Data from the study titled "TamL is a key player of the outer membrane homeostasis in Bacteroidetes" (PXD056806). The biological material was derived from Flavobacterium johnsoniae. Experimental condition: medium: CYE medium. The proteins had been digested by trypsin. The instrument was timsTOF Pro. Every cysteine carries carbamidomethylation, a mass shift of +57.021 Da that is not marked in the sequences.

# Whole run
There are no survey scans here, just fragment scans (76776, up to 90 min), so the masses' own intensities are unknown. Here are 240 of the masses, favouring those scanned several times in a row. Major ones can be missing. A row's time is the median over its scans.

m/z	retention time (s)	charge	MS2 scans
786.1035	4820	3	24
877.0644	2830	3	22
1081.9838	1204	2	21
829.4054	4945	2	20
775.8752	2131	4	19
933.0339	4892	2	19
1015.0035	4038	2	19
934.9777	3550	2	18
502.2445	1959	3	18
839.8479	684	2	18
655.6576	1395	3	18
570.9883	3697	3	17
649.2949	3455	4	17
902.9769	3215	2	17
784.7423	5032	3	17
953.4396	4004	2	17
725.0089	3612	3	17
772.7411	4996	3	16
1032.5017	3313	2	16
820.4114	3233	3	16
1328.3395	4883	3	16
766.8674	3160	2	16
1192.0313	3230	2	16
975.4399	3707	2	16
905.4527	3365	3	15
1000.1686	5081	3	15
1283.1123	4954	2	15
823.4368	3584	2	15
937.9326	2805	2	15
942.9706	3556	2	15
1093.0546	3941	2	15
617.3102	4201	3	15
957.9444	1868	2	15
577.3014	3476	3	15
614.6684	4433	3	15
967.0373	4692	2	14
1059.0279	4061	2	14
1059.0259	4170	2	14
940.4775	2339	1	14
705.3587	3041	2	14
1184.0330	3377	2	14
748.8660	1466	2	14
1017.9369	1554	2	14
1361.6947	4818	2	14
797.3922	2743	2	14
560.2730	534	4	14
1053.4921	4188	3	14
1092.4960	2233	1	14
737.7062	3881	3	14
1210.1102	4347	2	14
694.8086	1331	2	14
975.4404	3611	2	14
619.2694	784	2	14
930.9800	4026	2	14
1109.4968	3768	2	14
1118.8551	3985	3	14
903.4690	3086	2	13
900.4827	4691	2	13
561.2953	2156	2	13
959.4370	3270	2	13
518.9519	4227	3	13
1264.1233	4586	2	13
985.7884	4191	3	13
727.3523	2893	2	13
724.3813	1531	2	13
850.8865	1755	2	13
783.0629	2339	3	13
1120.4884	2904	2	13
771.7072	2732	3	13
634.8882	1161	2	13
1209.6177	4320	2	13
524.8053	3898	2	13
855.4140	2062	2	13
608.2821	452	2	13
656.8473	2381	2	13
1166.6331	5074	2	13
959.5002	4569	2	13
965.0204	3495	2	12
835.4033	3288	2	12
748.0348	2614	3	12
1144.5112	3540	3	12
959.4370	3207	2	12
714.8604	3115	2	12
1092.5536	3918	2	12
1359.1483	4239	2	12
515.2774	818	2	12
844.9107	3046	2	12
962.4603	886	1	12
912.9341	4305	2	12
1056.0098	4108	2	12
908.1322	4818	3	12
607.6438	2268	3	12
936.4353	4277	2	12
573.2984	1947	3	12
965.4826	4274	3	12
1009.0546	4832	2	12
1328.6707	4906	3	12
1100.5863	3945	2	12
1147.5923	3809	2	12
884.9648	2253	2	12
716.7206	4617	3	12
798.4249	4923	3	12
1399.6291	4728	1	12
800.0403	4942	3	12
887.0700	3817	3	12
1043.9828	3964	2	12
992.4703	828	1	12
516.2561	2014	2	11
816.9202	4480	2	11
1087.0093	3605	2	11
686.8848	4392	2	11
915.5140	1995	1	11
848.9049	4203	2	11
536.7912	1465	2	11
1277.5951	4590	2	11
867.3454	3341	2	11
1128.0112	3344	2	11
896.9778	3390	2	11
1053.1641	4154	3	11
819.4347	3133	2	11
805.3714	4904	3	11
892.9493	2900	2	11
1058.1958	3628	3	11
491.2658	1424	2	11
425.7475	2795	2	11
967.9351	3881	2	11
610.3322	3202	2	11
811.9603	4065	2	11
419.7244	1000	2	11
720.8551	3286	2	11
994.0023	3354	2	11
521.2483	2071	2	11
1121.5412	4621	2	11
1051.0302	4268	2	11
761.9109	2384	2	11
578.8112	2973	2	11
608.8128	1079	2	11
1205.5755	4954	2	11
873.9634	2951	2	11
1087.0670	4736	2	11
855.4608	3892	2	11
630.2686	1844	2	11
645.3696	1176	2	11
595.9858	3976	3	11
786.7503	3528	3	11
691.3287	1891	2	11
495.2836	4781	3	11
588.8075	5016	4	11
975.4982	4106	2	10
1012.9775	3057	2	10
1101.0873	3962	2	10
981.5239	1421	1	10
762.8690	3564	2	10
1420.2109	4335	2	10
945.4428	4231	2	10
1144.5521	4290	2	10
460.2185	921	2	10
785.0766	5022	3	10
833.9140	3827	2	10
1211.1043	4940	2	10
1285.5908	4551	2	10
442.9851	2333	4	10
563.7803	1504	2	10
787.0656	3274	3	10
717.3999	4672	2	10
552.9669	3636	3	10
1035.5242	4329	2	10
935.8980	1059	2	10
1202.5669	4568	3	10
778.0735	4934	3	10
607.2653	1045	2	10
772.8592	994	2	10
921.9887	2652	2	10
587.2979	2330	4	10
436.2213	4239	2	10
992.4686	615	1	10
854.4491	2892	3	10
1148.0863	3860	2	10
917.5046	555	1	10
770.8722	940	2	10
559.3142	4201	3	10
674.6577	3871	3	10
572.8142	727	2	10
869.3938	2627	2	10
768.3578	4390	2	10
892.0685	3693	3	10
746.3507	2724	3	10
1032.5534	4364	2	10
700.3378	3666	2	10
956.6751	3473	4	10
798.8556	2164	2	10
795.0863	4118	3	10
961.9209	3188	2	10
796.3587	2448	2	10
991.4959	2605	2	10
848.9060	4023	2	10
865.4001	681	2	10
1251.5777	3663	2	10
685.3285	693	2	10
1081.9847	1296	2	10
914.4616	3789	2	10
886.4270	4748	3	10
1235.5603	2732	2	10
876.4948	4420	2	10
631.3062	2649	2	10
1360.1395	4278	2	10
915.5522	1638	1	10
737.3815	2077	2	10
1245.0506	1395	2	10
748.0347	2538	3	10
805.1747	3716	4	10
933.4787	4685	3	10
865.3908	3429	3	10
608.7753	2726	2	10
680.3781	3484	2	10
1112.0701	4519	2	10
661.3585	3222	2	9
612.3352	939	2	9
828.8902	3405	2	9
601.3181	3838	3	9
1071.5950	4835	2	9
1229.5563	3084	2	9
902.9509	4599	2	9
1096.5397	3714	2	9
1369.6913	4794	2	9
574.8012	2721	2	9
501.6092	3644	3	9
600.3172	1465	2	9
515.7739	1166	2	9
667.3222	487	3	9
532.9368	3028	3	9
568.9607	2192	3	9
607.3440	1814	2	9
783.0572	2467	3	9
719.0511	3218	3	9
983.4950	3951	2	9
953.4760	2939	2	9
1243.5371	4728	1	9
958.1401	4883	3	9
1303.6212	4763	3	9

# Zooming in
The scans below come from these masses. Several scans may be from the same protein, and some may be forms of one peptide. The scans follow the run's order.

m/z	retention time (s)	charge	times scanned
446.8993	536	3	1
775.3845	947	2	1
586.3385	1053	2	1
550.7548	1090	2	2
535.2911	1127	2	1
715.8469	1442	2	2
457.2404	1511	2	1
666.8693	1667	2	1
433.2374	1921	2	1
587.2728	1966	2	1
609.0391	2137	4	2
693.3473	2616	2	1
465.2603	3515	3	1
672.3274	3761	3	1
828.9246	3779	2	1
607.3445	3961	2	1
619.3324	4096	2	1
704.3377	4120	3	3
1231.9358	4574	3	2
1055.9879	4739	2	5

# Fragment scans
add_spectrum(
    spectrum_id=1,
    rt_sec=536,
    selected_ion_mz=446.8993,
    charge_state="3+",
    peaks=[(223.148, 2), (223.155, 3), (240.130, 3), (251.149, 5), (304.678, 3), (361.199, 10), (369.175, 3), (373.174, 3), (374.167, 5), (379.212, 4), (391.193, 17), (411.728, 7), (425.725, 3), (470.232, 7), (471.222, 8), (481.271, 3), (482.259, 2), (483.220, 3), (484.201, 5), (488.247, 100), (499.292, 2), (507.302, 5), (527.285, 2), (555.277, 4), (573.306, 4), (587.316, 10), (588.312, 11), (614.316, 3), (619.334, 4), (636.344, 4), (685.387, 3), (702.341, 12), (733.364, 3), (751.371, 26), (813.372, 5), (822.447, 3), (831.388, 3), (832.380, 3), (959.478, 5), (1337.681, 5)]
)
Ions assigned: 391.193 = y3; 488.247 = y4; 587.316 = y5; 702.341 = y6; 831.388 = y7; 959.478 = y8; 251.149 = b2; 379.212 = b3; 507.302 = b4; 636.344 = b5; 751.371 = b6; 425.725 = b7(2+); 374.167 = y3-17; 470.232 = y4-18; 471.222 = y4-17; 813.372 = y7-18; 361.199 = b3-18; 733.364 = b6-18; 223.155 = a2; 1337.681 = p; 373.174 = KED internal
Sequence: HIQKEDVPSER picked at isotope +1 (highly likely, 90%)
Protein: Alpha-S1-casein (CSN1S1, P02662, Bos taurus), a common contaminant

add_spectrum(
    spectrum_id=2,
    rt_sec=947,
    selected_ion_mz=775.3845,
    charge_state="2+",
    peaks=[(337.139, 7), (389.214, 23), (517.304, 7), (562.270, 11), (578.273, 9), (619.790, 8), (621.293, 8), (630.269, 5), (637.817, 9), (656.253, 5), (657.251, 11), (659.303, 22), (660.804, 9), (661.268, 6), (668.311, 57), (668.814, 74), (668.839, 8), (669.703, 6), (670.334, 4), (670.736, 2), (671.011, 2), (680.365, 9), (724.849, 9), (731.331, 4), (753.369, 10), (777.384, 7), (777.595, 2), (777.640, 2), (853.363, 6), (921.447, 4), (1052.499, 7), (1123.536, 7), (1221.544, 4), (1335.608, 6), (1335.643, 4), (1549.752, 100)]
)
Ions assigned: 389.214 = y3; 517.304 = y4; 680.365 = y5; 1052.499 = y8; 1123.536 = y9; 562.270 = y9(2+); 619.790 = y10(2+); 1335.608 = y11; 668.311 = y11(2+); 724.849 = y12(2+); 1221.544 = y10-17; 659.303 = y11-18(2+); 853.363 = b8-17; 1549.752 = p; 656.253 = PDANEE internal; 668.814 = y11(2+)+i
Sequence: TLPDANEEYKQNK (highly likely, 90%)
Protein: BatC-like protein (Fjoh_0721, A5FM13)

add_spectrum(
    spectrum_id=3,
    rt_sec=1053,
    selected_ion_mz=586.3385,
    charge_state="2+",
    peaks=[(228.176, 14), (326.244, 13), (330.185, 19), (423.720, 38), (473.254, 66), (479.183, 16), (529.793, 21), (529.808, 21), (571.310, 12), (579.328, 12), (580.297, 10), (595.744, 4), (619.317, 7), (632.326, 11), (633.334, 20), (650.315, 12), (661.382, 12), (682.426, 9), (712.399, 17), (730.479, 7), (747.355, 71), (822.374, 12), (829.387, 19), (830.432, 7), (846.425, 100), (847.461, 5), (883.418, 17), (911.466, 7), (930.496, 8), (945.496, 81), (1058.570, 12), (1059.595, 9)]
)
Ions assigned: 632.326 = y6; 747.355 = y7; 846.425 = y8; 423.720 = y8(2+); 945.496 = y9; 473.254 = y9(2+); 1058.570 = y10; 529.793 = y10(2+); 326.244 = b3
Sequence: LIVVDKENGGK (almost certain, 99%)
Protein: Candidate polysaccharide-forming beta-glycosyltransferase Glycosyltransferase family 2 (Fjoh_3921, A5FCY6)

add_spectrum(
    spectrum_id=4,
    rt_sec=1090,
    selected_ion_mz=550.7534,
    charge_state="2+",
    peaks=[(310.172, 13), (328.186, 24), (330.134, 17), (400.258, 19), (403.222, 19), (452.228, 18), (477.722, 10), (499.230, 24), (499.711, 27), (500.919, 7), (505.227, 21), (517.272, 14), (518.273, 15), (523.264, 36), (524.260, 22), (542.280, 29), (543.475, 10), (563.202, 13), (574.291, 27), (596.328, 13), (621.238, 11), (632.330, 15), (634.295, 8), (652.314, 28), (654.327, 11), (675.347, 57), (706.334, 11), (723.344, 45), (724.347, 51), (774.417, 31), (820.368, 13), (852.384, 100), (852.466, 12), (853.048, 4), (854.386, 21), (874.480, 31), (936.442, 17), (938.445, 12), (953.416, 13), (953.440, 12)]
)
Ions assigned: 452.228 = y3; 523.264 = y4; 652.314 = y5; 723.344 = y6; 852.384 = y7; 953.440 = y8; 634.295 = y5-18; 330.134 = EAE internal
Sequence: FTEAEANYR (almost certain, 99%)
Protein: BatC-like protein (Fjoh_0721, A5FM13)
Apparently also in the isolation window: EVVVTGSSAPR (2+), giving 328.186 = b3; 517.272 = y5; 675.347 = y7; 774.417 = y8

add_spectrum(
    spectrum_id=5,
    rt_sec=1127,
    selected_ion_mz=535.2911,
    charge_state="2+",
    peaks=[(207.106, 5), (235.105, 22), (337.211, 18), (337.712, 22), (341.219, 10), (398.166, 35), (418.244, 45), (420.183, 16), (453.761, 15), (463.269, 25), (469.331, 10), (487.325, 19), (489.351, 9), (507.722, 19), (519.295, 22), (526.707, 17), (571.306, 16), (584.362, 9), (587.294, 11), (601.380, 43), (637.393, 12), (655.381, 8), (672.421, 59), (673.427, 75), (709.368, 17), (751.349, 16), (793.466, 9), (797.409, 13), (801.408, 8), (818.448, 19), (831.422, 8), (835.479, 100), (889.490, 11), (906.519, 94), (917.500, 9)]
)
Ions assigned: 601.380 = y5; 672.421 = y6; 835.479 = y7; 418.244 = y7(2+); 906.519 = y8; 453.761 = y8(2+); 235.105 = b2; 398.166 = b3; 655.381 = y6-17; 818.448 = y7-17; 889.490 = y8-17
Sequence: YAYANAIKR (almost certain, 99%)
Protein: BatC-like protein (Fjoh_0721, A5FM13)

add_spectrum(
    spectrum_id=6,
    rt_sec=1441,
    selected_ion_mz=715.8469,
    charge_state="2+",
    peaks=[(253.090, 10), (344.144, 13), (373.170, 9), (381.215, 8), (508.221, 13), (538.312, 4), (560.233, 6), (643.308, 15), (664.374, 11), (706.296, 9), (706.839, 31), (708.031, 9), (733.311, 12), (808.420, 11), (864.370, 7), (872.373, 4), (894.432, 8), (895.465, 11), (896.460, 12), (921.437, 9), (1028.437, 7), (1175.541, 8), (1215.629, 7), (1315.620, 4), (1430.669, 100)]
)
Ions assigned: 381.215 = y3; 808.420 = y7; 895.465 = y8; 373.170 = b3; 921.437 = b8; 733.311 = b6-18; 706.839 = p-18(2+); 896.460 = y8+i
Sequence: EKDYSQAVEAYK (highly likely, 90%)
Protein: BatC-like protein (Fjoh_0721, A5FM13)

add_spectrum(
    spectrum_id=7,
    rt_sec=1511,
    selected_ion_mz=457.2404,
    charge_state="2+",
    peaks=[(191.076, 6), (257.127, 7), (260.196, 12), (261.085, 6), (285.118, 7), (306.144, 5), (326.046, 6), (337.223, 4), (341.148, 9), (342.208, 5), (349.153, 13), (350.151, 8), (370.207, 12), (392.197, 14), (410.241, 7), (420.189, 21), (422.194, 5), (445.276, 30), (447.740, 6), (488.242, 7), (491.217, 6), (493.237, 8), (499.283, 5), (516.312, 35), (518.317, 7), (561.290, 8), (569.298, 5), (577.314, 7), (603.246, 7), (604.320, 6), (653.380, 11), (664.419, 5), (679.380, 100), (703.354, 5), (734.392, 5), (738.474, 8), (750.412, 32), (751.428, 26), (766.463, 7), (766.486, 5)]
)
Relative to scan 5, this peptide measures about 156.10 Da lighter. Moved by the same mass: scan 5's y5 to 445.276 (y4 here), y6 to 516.312 (y5 here), y7 to 679.380 (y6 here), y8 to 750.412 (y7 here).
Ions assigned: 260.196 = y2; 445.276 = y4; 516.312 = y5; 679.380 = y6; 750.412 = y7; 499.283 = y5-17; 306.144 = AYA internal; 370.207 = ANAI internal; 420.189 = AYAN internal
Sequence: YAYANAIK (almost certain, 99%)
Protein: BatC-like protein (Fjoh_0721, A5FM13)

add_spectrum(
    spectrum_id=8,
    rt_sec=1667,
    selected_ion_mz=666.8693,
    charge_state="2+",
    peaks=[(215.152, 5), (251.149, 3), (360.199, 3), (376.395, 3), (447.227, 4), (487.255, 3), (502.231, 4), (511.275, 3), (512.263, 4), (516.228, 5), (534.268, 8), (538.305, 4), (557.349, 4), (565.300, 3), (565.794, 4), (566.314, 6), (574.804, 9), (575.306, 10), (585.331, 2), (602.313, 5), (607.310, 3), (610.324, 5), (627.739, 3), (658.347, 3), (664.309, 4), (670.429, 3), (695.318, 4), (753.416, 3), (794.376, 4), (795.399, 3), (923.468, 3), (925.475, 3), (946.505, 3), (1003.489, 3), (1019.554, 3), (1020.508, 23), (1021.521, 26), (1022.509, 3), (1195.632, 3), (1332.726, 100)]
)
Ions assigned: 360.199 = y3; 447.227 = y4; 534.268 = y5; 923.468 = y8; 1020.508 = y9; 574.804 = y10(2+); 610.324 = y11(2+); 557.349 = b5; 670.429 = b6; 1003.489 = y9-17; 565.794 = y10-18(2+); 658.347 = p-17(2+); 1332.726 = p; 487.255 = PFLE internal; 575.306 = y10(2+)+i
Sequence: LAKPFLESSGQR (almost certain, 99%)
Protein: Candidate polysaccharide-forming beta-glycosyltransferase Glycosyltransferase family 2 (Fjoh_3921, A5FCY6)

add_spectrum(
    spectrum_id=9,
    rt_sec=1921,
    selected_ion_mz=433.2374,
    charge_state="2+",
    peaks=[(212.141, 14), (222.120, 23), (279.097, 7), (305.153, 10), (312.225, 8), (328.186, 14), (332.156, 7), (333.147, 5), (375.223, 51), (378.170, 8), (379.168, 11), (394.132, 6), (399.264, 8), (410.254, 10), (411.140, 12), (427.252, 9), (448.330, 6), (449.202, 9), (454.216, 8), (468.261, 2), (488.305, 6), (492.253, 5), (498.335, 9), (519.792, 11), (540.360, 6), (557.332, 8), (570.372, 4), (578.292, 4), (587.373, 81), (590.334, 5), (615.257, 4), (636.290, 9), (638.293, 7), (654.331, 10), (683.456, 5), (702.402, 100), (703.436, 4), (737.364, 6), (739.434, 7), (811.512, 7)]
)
Ions assigned: 375.223 = y3; 488.305 = y4; 587.373 = y5; 702.402 = y6; 279.097 = b2; 378.170 = b3; 312.225 = VLV internal; 328.186 = DVL internal; 427.252 = DVLV internal
Sequence: YDVLVEK (more likely than not, 80%) or YDVEVLK (less likely, 10%)
Another sequence also explains some of the peaks.
Protein: Asparagine--tRNA ligase (asnC, A5FME6), if the peptide is right

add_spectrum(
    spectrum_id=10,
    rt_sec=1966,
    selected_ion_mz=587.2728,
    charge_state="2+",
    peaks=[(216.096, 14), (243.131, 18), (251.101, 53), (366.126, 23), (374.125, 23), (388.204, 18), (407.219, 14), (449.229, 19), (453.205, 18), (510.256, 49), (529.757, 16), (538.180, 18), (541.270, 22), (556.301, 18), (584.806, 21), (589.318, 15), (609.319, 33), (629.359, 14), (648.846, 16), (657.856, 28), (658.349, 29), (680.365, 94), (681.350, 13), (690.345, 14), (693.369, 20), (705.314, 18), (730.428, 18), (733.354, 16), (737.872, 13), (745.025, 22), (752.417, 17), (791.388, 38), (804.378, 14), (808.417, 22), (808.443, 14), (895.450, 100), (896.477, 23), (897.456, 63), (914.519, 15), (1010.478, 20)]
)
Ions assigned: 510.256 = y4; 609.319 = y5; 680.365 = y6; 808.417 = y7; 895.450 = y8; 529.757 = y9(2+); 366.126 = b3; 791.388 = y7-17; 251.101 = a2; 216.096 = SQ internal
Sequence: DYSQAVEAYK (almost certain, 99%)
Protein: BatC-like protein (Fjoh_0721, A5FM13)

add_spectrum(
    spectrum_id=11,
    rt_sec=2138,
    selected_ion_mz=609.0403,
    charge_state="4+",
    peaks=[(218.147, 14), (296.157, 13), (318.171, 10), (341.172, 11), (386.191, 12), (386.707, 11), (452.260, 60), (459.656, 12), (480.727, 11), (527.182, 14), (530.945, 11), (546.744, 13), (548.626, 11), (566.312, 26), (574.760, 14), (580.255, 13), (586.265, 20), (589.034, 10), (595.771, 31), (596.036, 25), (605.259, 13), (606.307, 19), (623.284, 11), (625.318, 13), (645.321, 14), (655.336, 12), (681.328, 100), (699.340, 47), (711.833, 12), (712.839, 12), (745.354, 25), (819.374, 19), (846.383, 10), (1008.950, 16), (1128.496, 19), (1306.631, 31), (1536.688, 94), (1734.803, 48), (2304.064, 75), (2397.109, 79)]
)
Ions assigned: 218.147 = y2; 1306.631 = y10; 1536.688 = y12; 819.374 = y13(2+); 1734.803 = y14; 2304.064 = y19; 699.340 = b6; 645.321 = y10-17(2+); 296.157 = b3-18; 452.260 = b4-18; 566.312 = b5-18; 681.328 = b6-18; 341.172 = b6-18(2+)
Sequence: EALRNDPTDDETRYNYVYAK (highly likely, 90%)
Protein: BatC-like protein (Fjoh_0721, A5FM13)

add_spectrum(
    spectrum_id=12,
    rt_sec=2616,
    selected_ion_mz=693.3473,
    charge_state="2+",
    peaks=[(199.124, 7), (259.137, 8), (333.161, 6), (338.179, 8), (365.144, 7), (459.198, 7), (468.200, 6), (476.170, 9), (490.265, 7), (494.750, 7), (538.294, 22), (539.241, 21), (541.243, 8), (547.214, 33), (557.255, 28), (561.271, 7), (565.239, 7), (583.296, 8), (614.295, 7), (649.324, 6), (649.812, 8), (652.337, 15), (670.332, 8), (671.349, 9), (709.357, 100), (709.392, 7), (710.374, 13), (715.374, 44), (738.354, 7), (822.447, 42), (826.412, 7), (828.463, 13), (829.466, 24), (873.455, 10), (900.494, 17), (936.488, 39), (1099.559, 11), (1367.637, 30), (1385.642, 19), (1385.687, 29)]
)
Ions assigned: 338.179 = y2; 538.294 = y4; 652.337 = y5; 709.357 = y6; 822.447 = y7; 936.488 = y8; 1099.559 = y9; 547.214 = b6-17; 365.144 = SYN internal
Sequence: AAGSYNLGNSIYR (almost certain, 99%)
Protein: BatC-like protein (Fjoh_0721, A5FM13)

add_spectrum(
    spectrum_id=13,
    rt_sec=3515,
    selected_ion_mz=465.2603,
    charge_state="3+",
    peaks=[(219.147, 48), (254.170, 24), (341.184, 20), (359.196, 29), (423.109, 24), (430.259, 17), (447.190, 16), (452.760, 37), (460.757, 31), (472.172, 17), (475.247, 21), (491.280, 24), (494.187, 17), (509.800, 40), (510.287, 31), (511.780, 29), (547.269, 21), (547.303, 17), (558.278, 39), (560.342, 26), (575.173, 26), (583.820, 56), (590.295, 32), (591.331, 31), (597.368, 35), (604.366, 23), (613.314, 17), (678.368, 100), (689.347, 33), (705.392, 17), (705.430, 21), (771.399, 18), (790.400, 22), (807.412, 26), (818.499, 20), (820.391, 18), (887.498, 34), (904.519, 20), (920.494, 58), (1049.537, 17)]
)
Ions assigned: 678.368 = y5; 807.412 = y6; 920.494 = y7; 460.757 = y7(2+); 510.287 = y8(2+); 583.820 = y9(2+); 547.303 = y4-17
Sequence: LNFVLENNFKR (almost certain, 99%)
Protein: Asparagine--tRNA ligase (asnC, A5FME6)

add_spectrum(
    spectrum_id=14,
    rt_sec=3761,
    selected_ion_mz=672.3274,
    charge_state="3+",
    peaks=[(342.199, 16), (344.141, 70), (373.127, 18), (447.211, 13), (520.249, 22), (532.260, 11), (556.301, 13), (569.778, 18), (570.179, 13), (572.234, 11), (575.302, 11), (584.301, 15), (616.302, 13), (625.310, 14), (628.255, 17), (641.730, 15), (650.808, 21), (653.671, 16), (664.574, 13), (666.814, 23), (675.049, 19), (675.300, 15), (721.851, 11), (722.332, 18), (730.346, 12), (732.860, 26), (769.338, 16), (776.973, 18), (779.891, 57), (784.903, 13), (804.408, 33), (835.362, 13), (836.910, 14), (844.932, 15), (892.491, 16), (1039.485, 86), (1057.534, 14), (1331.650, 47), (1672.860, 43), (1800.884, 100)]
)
Ions assigned: 1039.485 = y8; 520.249 = y8(2+); 584.301 = y9(2+); 730.346 = y11(2+); 779.891 = y12(2+); 1800.884 = y14; 344.141 = b3; 556.301 = b5
Sequence: DVEIVEYKPEYQEAFR (highly likely, 90%)
Protein: Transcriptional regulator, MarR family with acetyltransferase activity (SAMN05444388_10775, A0A1M5QMD6)

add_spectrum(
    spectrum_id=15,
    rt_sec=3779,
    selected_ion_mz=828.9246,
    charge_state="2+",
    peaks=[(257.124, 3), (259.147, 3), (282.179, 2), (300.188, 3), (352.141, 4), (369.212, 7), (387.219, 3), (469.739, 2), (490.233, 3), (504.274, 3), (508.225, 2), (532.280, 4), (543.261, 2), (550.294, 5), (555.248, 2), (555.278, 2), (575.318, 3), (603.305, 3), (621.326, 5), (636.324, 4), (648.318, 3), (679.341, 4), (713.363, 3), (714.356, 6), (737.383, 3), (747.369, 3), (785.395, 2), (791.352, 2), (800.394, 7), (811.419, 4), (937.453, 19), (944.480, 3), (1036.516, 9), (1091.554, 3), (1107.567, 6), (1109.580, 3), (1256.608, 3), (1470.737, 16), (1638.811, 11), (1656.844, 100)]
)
Ions assigned: 713.363 = y5; 800.394 = y6; 937.453 = y7; 1036.516 = y8; 679.341 = y11(2+); 1470.737 = y12; 785.395 = y13(2+); 300.188 = b3; 387.219 = b4; 550.294 = b5; 621.326 = b6; 944.480 = b9; 1107.567 = b10; 282.179 = b3-18; 369.212 = b4-18; 532.280 = b5-18; 603.305 = b6-18; 747.369 = b13-17(2+); 1656.844 = p
Sequence: SVLSYAVHSYFQQK (almost certain, 99%)
Protein: Asparagine--tRNA ligase (asnC, A5FME6)

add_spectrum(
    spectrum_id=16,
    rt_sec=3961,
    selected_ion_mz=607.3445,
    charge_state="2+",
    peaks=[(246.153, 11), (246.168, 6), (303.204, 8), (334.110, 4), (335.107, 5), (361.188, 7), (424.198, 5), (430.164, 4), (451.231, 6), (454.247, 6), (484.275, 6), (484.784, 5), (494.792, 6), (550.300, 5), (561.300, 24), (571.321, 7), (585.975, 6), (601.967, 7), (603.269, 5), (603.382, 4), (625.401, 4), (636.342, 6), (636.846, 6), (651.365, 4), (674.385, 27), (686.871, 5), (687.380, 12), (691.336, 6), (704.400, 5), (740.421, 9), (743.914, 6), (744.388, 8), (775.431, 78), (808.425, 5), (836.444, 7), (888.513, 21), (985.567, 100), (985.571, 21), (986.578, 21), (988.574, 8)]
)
Ions assigned: 246.153 = y2; 361.188 = y3; 561.300 = y5; 674.385 = y6; 775.431 = y7; 888.513 = y8; 985.567 = y9; 740.421 = b7; 986.578 = y9+i
Sequence: EVPITLSLDAR (almost certain, 99%)
Protein: Outer membrane protein beta-barrel domain-containing protein (SAMN05444388_10248, A0A1M5ICY0)

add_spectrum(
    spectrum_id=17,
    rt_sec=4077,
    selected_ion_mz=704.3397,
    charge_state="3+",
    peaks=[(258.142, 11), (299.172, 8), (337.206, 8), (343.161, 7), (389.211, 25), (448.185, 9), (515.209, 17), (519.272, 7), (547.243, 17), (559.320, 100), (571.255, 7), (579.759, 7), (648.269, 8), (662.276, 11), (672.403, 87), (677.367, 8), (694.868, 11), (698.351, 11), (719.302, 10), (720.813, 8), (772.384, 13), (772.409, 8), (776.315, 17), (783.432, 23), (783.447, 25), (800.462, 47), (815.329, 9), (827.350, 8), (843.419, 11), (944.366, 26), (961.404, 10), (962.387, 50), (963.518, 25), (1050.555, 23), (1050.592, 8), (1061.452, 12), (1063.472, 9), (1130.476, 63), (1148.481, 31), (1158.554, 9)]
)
Ions assigned: 389.211 = y3; 559.320 = y5; 672.403 = y6; 800.462 = y7; 963.518 = y8; 1050.555 = y9; 515.209 = b5; 719.302 = b7; 776.315 = b8; 962.387 = b10; 1061.452 = b11; 1148.481 = b12; 783.432 = y7-17; 815.329 = b9-18; 944.366 = b10-18; 1130.476 = b12-18; 258.142 = a3; 299.172 = QLG internal; 343.161 = GGEV internal
Sequence: LGDNN[Deamidated]GFGGEVSYQLGLNQK (highly likely, 85%) or LGDN[Deamidated]NGFGGEVSYQLGLNQK (less likely, 10%)
Too few site-determining ions to place the modification firmly.
Protein: Outer membrane protein beta-barrel domain-containing protein (SAMN05444388_10248, A0A1M5ICY0)

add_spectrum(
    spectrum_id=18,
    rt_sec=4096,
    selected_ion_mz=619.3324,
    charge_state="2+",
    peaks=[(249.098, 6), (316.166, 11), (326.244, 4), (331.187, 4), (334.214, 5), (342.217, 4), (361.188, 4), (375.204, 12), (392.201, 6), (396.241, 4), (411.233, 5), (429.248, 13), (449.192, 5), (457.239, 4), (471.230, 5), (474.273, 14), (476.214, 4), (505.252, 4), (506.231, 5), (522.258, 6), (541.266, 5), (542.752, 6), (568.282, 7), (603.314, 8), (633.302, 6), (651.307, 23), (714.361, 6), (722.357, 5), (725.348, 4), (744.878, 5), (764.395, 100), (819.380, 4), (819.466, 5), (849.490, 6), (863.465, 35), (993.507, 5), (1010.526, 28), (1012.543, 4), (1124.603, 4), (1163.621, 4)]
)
Ions assigned: 651.307 = y5; 764.395 = y6; 863.465 = y7; 1010.526 = y8; 375.204 = b3; 474.273 = b4; 633.302 = y5-18; 993.507 = y8-17; 457.239 = b4-17; 361.188 = NFV internal
Sequence: LNFVLENNFK (almost certain, 99%)
Protein: Asparagine--tRNA ligase (asnC, A5FME6)

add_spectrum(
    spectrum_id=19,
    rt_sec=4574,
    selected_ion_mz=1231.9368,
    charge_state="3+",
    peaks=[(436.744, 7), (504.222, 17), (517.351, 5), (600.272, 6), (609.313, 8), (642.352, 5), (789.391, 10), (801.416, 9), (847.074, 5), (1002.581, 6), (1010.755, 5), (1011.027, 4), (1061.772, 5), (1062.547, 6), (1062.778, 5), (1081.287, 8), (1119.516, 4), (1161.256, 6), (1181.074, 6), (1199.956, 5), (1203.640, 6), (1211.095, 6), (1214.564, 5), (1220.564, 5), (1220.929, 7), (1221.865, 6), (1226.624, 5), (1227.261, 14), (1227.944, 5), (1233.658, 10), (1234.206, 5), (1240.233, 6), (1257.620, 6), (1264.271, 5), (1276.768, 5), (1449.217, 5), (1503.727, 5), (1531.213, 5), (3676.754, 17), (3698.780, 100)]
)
Ions assigned: 517.351 = y4; 436.744 = y7(2+); 789.391 = y13(2+); 1503.727 = y26(2+); 504.222 = b4; 801.416 = b7; 600.272 = b5-17
Sequence: NNQFIALNDGSTINNIQCVVDFENTPEETLKR (about even, 60%)
Protein: Asparagine--tRNA ligase (asnC, A5FME6), if the peptide is right

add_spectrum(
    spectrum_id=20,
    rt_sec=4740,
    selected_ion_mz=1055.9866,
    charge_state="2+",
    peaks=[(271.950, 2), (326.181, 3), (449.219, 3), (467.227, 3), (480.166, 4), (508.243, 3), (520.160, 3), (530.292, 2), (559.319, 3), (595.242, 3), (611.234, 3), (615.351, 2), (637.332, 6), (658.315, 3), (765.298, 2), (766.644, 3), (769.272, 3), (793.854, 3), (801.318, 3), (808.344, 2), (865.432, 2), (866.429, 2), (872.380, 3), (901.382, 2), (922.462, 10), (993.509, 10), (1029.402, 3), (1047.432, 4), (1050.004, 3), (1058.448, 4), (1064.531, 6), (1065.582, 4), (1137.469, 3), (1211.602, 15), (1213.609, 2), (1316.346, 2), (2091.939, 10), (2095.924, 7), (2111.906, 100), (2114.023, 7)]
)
Ions assigned: 467.227 = y3; 637.332 = y5; 865.432 = y7; 922.462 = y8; 993.509 = y9; 1064.531 = y10; 1211.602 = y11; 480.166 = b4; 801.318 = b7; 1047.432 = b9; 449.219 = y3-18; 520.160 = b5-17; 866.429 = y7+i
Sequence: YNDSGTYVFAAGDIGIEYR (almost certain, 99%)
Protein: Outer membrane protein beta-barrel domain-containing protein (SAMN05444388_10248, A0A1M5ICY0)

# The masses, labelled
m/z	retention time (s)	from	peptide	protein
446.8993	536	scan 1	HIQKEDVPSER picked at isotope +1	CSN1S1 of Bos taurus, a contaminant
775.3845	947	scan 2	TLPDANEEYKQNK	BatC-like protein (A5FM13)
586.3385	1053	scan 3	LIVVDKENGGK	Candidate polysaccharide-forming beta-glycosyltransferase Glycosyltransferase family 2 (A5FCY6)
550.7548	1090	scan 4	FTEAEANYR	BatC-like protein (A5FM13)
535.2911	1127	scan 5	YAYANAIKR	BatC-like protein (A5FM13)
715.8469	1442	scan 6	EKDYSQAVEAYK	BatC-like protein (A5FM13)
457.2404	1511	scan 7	YAYANAIK	BatC-like protein (A5FM13)
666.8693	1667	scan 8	LAKPFLESSGQR	Candidate polysaccharide-forming beta-glycosyltransferase Glycosyltransferase family 2 (A5FCY6)
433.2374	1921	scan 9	YDVLVEK (uncertain)	asnC, if the peptide is right
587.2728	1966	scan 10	DYSQAVEAYK	BatC-like protein (A5FM13)
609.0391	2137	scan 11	EALRNDPTDDETRYNYVYAK	BatC-like protein (A5FM13)
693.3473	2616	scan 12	AAGSYNLGNSIYR	BatC-like protein (A5FM13)
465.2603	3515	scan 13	LNFVLENNFKR	asnC
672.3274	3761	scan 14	DVEIVEYKPEYQEAFR	Transcriptional regulator, MarR family with acetyltransferase activity (A0A1M5QMD6)
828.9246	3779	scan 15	SVLSYAVHSYFQQK	asnC
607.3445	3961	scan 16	EVPITLSLDAR	Outer membrane protein beta-barrel domain-containing protein (A0A1M5ICY0)
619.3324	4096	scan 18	LNFVLENNFK	asnC
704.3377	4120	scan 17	LGDNN[Deamidated]GFGGEVSYQLGLNQK (site uncertain)	Outer membrane protein beta-barrel domain-containing protein (A0A1M5ICY0)
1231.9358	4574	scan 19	NNQFIALNDGSTINNIQCVVDFENTPEETLKR (uncertain)	asnC, if the peptide is right
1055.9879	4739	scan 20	YNDSGTYVFAAGDIGIEYR	Outer membrane protein beta-barrel domain-containing protein (A0A1M5ICY0)

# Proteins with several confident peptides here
- Scans 2, 4, 5, 6, 7, 10, 11 and 12: 8 peptides of BatC-like protein (Fjoh_0721, A5FM13). These scans cover residues 24-45, 55-67, 76-84 and 105-136 of its 258 residues.
- Scans 3 and 8: 2 peptides of Candidate polysaccharide-forming beta-glycosyltransferase Glycosyltransferase family 2 (Fjoh_3921, A5FCY6). These scans cover residues 146-156 and 189-200 of its 477 residues.
- Scans 13, 15 and 18: 3 peptides of Asparagine--tRNA ligase (asnC, A5FME6). These scans cover residues 135-148 and 306-316 of its 481 residues. Scans 9 and 19 may belong here too.
- Scans 16, 17 and 20: 3 peptides of Outer membrane protein beta-barrel domain-containing protein (SAMN05444388_10248, A0A1M5ICY0). These scans cover residues 32-51, 109-127 and 130-140 of its 165 residues.